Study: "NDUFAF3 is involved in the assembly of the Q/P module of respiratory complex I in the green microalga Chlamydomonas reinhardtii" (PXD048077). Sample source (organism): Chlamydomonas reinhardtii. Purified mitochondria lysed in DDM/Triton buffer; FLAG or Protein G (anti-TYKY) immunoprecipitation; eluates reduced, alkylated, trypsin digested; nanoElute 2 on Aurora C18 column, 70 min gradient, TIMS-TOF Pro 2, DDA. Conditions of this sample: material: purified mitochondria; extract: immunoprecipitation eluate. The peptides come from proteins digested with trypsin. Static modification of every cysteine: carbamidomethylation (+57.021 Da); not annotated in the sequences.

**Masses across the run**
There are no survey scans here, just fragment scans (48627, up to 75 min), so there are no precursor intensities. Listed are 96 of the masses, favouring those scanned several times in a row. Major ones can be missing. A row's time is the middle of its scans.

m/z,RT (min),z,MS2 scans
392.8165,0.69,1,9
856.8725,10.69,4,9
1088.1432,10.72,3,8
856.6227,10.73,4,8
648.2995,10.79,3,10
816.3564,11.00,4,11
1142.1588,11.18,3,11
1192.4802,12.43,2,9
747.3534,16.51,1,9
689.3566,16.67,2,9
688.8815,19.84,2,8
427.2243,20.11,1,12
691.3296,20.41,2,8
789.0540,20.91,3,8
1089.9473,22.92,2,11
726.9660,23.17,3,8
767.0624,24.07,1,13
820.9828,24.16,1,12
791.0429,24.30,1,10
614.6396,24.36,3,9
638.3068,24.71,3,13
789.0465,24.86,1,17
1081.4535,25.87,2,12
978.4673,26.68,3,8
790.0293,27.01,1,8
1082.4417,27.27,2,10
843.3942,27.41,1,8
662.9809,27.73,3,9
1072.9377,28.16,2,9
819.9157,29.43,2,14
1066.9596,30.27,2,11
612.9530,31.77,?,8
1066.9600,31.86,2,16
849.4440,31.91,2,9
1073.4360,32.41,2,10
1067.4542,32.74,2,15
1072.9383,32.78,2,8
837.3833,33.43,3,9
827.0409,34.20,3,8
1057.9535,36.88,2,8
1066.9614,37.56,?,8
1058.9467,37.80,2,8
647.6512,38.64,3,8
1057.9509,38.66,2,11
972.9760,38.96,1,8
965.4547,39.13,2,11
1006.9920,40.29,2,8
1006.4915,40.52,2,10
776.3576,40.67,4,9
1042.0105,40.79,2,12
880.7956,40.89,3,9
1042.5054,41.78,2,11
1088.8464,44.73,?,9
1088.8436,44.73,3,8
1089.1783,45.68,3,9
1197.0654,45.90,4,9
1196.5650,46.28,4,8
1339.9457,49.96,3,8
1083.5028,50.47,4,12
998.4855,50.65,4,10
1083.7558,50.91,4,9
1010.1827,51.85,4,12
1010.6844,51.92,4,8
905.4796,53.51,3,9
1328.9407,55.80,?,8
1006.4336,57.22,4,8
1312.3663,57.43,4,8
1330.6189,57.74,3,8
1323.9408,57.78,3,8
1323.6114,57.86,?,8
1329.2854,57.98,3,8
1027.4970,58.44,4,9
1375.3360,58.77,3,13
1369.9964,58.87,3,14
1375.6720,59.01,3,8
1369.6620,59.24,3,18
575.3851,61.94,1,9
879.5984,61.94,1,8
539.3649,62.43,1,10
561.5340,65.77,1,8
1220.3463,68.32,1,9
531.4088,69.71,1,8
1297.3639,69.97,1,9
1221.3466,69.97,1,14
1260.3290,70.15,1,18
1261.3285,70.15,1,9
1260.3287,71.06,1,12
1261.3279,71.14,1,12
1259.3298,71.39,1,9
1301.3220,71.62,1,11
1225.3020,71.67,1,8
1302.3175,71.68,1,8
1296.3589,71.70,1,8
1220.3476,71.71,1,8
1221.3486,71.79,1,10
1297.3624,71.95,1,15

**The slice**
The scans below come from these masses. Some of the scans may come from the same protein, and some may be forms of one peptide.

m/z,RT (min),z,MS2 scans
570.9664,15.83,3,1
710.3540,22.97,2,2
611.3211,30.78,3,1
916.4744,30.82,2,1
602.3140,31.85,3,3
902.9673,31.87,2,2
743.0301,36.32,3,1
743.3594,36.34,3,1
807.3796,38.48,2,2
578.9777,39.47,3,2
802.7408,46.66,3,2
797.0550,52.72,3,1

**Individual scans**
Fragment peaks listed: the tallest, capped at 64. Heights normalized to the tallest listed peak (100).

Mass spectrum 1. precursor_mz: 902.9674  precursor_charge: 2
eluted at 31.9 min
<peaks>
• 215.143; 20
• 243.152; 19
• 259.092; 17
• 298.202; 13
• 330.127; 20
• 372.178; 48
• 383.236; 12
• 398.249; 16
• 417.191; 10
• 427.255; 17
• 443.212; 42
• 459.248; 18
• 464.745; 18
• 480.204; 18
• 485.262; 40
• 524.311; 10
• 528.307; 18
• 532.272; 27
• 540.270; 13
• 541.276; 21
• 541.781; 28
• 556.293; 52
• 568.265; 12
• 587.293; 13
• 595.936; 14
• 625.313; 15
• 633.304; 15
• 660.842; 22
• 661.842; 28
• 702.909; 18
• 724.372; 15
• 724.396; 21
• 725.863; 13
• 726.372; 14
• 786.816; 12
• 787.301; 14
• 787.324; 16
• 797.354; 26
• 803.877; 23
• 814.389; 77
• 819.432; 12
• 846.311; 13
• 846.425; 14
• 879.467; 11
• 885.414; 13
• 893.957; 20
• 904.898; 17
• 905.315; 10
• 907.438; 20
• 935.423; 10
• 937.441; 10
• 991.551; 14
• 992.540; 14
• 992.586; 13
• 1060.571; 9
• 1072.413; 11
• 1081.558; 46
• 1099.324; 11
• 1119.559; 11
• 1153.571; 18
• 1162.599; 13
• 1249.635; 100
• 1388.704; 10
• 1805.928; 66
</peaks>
Annotation: y3 +FHR at 459.248, y6 +PEE at 814.389, y9 +PGL at 1081.558, y9(2+) at 541.276, y11 +PA at 1249.635, y11(2+) at 625.313, y12(2+) +A at 660.842, y15(2+) +IEE at 846.425, b4 at 485.262, b5 +A at 556.293, b7 +PA at 724.396, b10 +PGL at 991.551, y6-NH3 at 797.354, y9-H2O(2+) at 532.272, a5 at 528.307, p-H2O(2+) at 893.957, internal IEE at 372.178, internal IEEA at 443.212, y9(2+) 13C at 541.781
Suggested sequence: IIEEAPAPGLPEEFHR [good]
Protein: Uncharacterized protein (CHLRE_06g278098v5, A0A2K3DNT9)

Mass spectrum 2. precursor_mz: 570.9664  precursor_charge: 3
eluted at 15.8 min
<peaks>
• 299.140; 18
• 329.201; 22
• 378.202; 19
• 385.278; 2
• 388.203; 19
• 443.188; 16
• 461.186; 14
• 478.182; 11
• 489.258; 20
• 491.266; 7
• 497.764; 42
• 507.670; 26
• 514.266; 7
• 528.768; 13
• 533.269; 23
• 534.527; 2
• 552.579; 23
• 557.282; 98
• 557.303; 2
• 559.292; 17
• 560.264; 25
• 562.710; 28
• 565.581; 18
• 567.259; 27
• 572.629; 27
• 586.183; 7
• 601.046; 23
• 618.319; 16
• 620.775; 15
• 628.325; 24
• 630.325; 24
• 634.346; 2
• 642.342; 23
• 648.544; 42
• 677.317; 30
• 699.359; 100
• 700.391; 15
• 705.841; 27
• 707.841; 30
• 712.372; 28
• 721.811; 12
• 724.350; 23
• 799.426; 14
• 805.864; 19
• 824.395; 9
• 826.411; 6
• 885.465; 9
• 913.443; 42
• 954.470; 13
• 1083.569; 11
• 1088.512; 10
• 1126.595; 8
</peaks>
Annotation: y5 at 557.282, y6 +A at 628.325, y7 +A at 699.359, y9 +SV at 885.465, b10 at 712.372, b12 +GG at 826.411, b13 +S at 913.443, b15 +VA at 1083.569, b14-H2O(2+) at 497.764, b15-H2O(2+) at 533.269
Suggested sequence: KAGAGAGGAAGGSVAAPMPGR [good]
Protein: Uncharacterized protein (CHLRE_06g278098v5, A0A2K3DNT9)

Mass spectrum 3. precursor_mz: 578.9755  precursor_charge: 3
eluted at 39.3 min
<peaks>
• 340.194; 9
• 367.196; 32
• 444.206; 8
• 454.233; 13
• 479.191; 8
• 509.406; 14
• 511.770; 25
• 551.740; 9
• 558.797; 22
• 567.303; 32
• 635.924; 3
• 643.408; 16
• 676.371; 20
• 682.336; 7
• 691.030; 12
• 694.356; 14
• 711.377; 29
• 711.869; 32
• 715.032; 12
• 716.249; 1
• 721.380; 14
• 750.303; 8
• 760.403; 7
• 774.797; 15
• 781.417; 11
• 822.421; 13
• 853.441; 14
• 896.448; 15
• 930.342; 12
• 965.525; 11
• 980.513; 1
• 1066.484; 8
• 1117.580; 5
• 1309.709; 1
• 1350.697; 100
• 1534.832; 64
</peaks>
Annotation: y5 at 643.408, y9(2+) at 558.797, y11 +SF at 1350.697, y12(2+) +A at 711.377, y13 +L at 1534.832, b4-H2O at 367.196, b5-H2O at 454.233
Suggested sequence: EALASFSDDRLLLER [fair]
Protein: Uncharacterized protein (CHLRE_06g278098v5, A0A2K3DNT9), if the peptide is right

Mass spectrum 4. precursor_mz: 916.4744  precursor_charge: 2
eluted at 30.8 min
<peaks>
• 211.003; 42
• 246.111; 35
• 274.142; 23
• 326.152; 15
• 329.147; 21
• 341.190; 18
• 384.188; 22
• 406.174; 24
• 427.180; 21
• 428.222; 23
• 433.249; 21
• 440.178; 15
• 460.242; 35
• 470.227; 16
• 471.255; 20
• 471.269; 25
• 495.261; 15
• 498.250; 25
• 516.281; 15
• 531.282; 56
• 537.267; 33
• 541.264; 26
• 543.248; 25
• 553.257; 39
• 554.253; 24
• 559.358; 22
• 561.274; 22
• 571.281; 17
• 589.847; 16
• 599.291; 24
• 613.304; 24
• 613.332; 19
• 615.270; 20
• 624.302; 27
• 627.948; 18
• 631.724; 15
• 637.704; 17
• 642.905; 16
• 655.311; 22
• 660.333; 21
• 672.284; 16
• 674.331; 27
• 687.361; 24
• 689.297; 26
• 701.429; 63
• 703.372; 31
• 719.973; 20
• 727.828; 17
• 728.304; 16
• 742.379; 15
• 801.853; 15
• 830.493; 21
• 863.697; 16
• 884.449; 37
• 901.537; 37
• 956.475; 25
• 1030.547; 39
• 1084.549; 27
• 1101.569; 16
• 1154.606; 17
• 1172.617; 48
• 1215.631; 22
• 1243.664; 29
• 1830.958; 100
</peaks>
Annotation: y6 at 559.358, y8 +AA at 701.429, y11 +EAE at 1030.547, y12 +A at 1101.569, y13 +A at 1172.617, y14 +A at 1243.664, b5 at 460.242, b7 +EA at 660.333, y12-NH3 at 1084.549, y13-H2O at 1154.606, y14-H2O(2+) at 613.332, b4-H2O at 329.147, b6-H2O at 571.281
Suggested sequence: TSASLEAAAEAEAAKAAAAK [good]
Protein: Uncharacterized protein (CHLRE_06g278098v5, A0A2K3DNT9)

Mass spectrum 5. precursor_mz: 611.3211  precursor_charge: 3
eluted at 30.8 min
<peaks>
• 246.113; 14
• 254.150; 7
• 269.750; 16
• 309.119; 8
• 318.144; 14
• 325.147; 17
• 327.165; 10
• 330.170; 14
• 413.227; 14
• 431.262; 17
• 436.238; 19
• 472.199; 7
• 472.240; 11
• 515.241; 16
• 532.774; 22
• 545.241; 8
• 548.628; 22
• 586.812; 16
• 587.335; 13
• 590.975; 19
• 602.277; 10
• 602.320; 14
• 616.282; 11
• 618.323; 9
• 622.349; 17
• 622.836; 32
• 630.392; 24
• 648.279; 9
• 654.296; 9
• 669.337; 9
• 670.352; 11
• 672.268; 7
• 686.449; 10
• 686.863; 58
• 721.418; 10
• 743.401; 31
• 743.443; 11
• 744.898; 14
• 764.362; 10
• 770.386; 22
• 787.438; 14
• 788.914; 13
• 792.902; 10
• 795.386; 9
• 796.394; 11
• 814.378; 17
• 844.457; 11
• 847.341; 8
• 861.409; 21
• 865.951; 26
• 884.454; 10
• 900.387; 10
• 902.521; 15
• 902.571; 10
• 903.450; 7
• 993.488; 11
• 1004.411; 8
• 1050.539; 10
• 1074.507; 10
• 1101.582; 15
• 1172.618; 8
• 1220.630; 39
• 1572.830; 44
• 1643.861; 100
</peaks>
Annotation: y5 at 431.262, y7 +AK at 630.392, y12 at 1101.582, y13 +A at 1172.618, y13(2+) at 586.812, y15(2+) +EA at 686.863, y16(2+) +L at 743.401, y17 +S at 1572.830, y18 +A at 1643.861, y18(3+) at 548.628, y19(2+) +S at 865.951
Suggested sequence: TSASLEAAAEAEAAKAAAAK [good]
Protein: Uncharacterized protein (CHLRE_06g278098v5, A0A2K3DNT9)

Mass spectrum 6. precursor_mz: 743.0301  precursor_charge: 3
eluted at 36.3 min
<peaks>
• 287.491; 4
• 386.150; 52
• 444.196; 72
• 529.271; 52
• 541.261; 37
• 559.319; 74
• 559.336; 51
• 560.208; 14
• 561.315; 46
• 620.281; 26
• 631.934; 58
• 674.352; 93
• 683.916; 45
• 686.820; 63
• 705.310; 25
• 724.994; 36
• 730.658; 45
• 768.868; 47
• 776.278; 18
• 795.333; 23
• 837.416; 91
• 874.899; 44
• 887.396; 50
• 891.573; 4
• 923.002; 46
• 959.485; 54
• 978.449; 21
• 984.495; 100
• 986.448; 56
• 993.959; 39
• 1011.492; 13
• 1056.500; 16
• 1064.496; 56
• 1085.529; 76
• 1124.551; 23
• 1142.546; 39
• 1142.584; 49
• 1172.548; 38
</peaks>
Annotation: y5 at 559.319, y6 +D at 674.352, y7 +Y at 837.416, y8 +F at 984.495, y20(2+) at 1064.496, b10 at 986.448, b11 +V at 1085.529, b12 +G at 1142.546, b12-H2O at 1124.551, b14-H2O(2+) at 686.820, b17-NH3(2+) at 874.899
Suggested sequence: VDSGVREGDAVGTFYDPMIAK [good]
Protein: Uncharacterized protein (CHLRE_06g278098v5, A0A2K3DNT9)

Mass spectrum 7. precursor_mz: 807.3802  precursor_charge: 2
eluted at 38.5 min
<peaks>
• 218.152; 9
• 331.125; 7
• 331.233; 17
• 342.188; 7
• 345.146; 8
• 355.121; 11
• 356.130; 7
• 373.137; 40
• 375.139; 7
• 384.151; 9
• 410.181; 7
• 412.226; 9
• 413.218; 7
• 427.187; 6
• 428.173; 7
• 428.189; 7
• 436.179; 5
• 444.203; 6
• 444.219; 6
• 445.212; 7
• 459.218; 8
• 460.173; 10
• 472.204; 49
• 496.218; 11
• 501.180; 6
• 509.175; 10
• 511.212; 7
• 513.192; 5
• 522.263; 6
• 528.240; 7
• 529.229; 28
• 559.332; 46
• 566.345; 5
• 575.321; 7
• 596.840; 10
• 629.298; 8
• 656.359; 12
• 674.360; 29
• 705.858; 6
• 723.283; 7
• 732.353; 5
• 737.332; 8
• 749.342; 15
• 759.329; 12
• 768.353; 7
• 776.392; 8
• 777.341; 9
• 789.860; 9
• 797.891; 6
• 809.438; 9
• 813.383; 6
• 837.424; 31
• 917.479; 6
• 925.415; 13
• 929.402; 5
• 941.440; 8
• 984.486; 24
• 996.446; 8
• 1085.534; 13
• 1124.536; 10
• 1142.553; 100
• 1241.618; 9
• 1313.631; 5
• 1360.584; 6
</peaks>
Against scan 6, this peptide measures about 613.32 Da lighter. Shared peaks include scan 6's y5, y6, y7 and y8. Shifted by that mass: scan 6's b11 to 472.204 (b5 here), b12 to 529.229 (b6 here).
Annotation: y2 +AK at 218.152, y3 +I at 331.233, y5 +PM at 559.332, y6 +D at 674.360, y7 +Y at 837.424, y8 +F at 984.486, y9 +T at 1085.534, y10 +G at 1142.553, y11 +V at 1241.618, b4 at 373.137, b5 +V at 472.204, b6 +G at 529.229, b8 +TF at 777.341, y10-H2O at 1124.536, b4-H2O at 355.121, b6-H2O at 511.212, b8-H2O at 759.329, a8 at 749.342
Suggested sequence: EGDAVGTFYDPMIAK [firm]
Protein: Uncharacterized protein (CHLRE_06g278098v5, A0A2K3DNT9)

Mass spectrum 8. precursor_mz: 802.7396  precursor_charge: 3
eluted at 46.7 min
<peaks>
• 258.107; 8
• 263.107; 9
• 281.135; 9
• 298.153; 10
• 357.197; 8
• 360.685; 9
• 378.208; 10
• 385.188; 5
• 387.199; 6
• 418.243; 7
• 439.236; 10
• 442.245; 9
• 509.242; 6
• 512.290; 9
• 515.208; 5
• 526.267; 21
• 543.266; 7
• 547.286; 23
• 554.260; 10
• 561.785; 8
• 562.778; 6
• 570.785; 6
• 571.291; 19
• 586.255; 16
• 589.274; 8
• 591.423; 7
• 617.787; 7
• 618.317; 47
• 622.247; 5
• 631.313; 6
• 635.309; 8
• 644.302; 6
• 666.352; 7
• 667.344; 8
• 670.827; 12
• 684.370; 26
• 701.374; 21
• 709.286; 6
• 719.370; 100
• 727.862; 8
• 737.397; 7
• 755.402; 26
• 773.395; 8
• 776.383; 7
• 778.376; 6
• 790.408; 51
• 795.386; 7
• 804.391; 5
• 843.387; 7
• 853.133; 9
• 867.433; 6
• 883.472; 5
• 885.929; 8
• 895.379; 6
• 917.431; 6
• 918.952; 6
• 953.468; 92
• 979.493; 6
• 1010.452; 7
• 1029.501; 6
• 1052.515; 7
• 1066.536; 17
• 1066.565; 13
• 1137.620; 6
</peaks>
Annotation: y4 at 418.243, y5 +E at 547.286, y6 +A at 618.317, y7 +T at 719.370, y8 +A at 790.408, y9 +Y at 953.468, y10 +L at 1066.565, b5 at 571.291, b6 +L at 684.370, b7 +A at 755.402, b8 +Q at 883.472, y8-NH3(2+) at 387.199, y21-H2O(2+) at 1066.536, b4-H2O at 439.236, b5-NH3 at 554.260, b6-H2O at 666.352, b6-NH3 at 667.344, b7-H2O at 737.397, b10-NH3 at 1052.515, internal GEA at 258.107
Suggested sequence: QQSINLAQGEAEALYATAEATAR [firm]
Protein: Band 7 domain-containing protein (CHLRE_19g750847v5, A0A2K3CNF3)

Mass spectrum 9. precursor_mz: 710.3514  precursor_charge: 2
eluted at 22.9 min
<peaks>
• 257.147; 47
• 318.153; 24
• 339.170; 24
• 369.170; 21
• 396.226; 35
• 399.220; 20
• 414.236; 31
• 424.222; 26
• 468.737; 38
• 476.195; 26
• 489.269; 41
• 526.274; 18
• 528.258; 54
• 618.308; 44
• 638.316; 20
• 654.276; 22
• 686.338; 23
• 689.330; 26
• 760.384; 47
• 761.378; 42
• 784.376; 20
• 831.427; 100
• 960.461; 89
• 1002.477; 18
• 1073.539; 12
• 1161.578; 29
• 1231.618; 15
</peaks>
Compared with scan 4, the neutral mass is about 412.25 Da lighter. Moved by the same mass: scan 4's y11 to 618.308 (y6 here), y13 to 760.384 (y8 here), y14 to 831.427 (y9 here).
Annotation: y5 at 489.269, y6 +E at 618.308, y8 +AA at 760.384, y9 +A at 831.427, y10 +E at 960.461, y11 +L at 1073.539, y13 +AS at 1231.618, b11 at 1002.477, b9-H2O at 784.376
Suggested sequence: TSASLEAAAEAEAAK [firm]
Protein: Uncharacterized protein (CHLRE_06g278098v5, A0A2K3DNT9)

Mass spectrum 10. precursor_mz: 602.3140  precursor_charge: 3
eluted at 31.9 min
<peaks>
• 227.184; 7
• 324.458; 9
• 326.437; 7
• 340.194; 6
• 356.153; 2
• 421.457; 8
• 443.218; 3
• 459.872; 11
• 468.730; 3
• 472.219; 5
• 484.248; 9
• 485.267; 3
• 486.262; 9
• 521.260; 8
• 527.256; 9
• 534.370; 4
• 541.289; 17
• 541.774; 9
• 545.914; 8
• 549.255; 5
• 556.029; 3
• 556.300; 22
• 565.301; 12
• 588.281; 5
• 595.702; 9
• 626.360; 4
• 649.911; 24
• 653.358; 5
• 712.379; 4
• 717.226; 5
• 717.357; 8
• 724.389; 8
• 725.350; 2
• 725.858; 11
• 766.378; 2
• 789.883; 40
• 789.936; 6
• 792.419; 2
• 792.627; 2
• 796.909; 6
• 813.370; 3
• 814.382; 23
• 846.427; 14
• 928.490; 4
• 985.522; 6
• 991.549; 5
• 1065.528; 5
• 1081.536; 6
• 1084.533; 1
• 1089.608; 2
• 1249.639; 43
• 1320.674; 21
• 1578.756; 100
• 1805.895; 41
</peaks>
Same neutral mass as scan 1, at another charge and at about the same time. The peaks in common include scan 1's b4, b5, b7, b10, y6, y9, y11 and y15(2+).
Annotation: y6 at 814.382, y9 +PGL at 1081.536, y11 +PA at 1249.639, y12 +A at 1320.674, y14 +EE at 1578.756, y14(2+) at 789.883, y15(2+) +I at 846.427, b4 at 485.267, b5 +A at 556.300, b6 +P at 653.358, b7 +A at 724.389, b10 +PGL at 991.549, internal IEEA at 443.218
Suggested sequence: IIEEAPAPGLPEEFHR [firm]
Protein: Uncharacterized protein (CHLRE_06g278098v5, A0A2K3DNT9)

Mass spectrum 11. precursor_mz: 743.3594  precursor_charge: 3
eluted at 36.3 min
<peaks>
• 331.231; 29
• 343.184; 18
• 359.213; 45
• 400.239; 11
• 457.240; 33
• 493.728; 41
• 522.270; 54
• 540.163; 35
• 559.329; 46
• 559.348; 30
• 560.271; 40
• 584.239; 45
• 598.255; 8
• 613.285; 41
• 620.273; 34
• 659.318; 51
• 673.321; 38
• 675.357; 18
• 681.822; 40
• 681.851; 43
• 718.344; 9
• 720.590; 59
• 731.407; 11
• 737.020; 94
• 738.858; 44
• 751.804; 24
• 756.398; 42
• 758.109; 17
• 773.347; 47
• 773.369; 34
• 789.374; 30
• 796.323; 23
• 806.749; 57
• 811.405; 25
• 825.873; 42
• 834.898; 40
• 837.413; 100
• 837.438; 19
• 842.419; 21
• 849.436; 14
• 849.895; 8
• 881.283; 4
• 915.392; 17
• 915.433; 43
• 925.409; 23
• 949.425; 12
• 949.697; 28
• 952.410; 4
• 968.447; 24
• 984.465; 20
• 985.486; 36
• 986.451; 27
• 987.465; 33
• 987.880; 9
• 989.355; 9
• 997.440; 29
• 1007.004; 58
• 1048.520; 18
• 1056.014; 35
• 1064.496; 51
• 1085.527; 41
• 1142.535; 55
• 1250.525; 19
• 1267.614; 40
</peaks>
Annotation: y3 +IAK at 331.231, y5 +PM at 559.329, y7 +YD at 837.413, y19(2+) at 1007.004, y20(2+) +D at 1064.496, b9 at 915.433, b10 +A at 986.451, b10(2+) at 493.728, b11 +V at 1085.527, b12 +G at 1142.535, b10-H2O at 968.447, b13-H2O(2+) at 613.285, b16-H2O(2+) at 825.873, p-H2O(3+) at 737.020
Suggested sequence: VDSGVREGDAVGTFYDPMIAK via the M+1 peak [good]
Protein: Uncharacterized protein (CHLRE_06g278098v5, A0A2K3DNT9)

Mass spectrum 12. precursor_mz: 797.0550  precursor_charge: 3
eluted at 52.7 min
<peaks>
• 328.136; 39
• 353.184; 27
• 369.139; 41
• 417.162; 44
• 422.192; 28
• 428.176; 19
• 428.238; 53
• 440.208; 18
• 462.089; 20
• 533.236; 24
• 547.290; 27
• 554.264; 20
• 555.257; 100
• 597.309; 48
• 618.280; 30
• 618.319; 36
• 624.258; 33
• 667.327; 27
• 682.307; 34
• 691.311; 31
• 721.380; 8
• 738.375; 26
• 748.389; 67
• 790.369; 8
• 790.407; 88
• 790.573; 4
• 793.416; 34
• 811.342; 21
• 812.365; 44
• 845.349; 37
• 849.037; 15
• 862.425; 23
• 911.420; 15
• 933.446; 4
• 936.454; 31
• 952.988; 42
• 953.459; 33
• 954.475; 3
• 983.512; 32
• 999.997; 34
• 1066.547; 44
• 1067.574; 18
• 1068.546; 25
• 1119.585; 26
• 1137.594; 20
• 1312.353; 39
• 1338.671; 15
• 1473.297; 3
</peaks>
Compared with scan 8, this peptide measures about 17.05 Da lighter. Recurring here: scan 8's y5, y6, y8, y9 and y10.
Annotation: y5 at 547.290, y6 +A at 618.319, y8 +AT at 790.407, y9 +Y at 953.459, y10 +L at 1066.547, y11 +A at 1137.594, b4 at 440.208, b5 +N at 554.264, b7 +LA at 738.375, y9-NH3 at 936.454, y11-H2O at 1119.585
Suggested sequence: [-17.0265]-QQSINLAQGEAEALYATAEATAR [good]
Protein: Band 7 domain-containing protein (CHLRE_19g750847v5, A0A2K3CNF3)

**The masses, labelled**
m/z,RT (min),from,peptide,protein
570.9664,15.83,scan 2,KAGAGAGGAAGGSVAAPMPGR,Uncharacterized protein (A0A2K3DNT9)
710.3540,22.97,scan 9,TSASLEAAAEAEAAK,Uncharacterized protein (A0A2K3DNT9)
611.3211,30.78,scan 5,TSASLEAAAEAEAAKAAAAK,Uncharacterized protein (A0A2K3DNT9)
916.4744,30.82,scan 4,TSASLEAAAEAEAAKAAAAK,Uncharacterized protein (A0A2K3DNT9)
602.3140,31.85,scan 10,IIEEAPAPGLPEEFHR,Uncharacterized protein (A0A2K3DNT9)
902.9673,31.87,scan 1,IIEEAPAPGLPEEFHR,Uncharacterized protein (A0A2K3DNT9)
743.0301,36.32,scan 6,VDSGVREGDAVGTFYDPMIAK,Uncharacterized protein (A0A2K3DNT9)
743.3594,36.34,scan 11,VDSGVREGDAVGTFYDPMIAK via the M+1 peak,Uncharacterized protein (A0A2K3DNT9)
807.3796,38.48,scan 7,EGDAVGTFYDPMIAK,Uncharacterized protein (A0A2K3DNT9)
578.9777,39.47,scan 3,EALASFSDDRLLLER (uncertain),"Uncharacterized protein (A0A2K3DNT9), if the peptide is right"
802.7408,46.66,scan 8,QQSINLAQGEAEALYATAEATAR,Band 7 domain-containing protein (A0A2K3CNF3)
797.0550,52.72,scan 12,[-17.0265]-QQSINLAQGEAEALYATAEATAR,Band 7 domain-containing protein (A0A2K3CNF3)

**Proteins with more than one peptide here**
- Scans 1, 2, 4, 5, 6, 7, 9, 10 and 11: 6 peptides of Uncharacterized protein (CHLRE_06g278098v5, A0A2K3DNT9). These scans cover residues 238-253, 377-397, 561-580 and 688-708 of its 790 residues. Scan 3 may belong here too.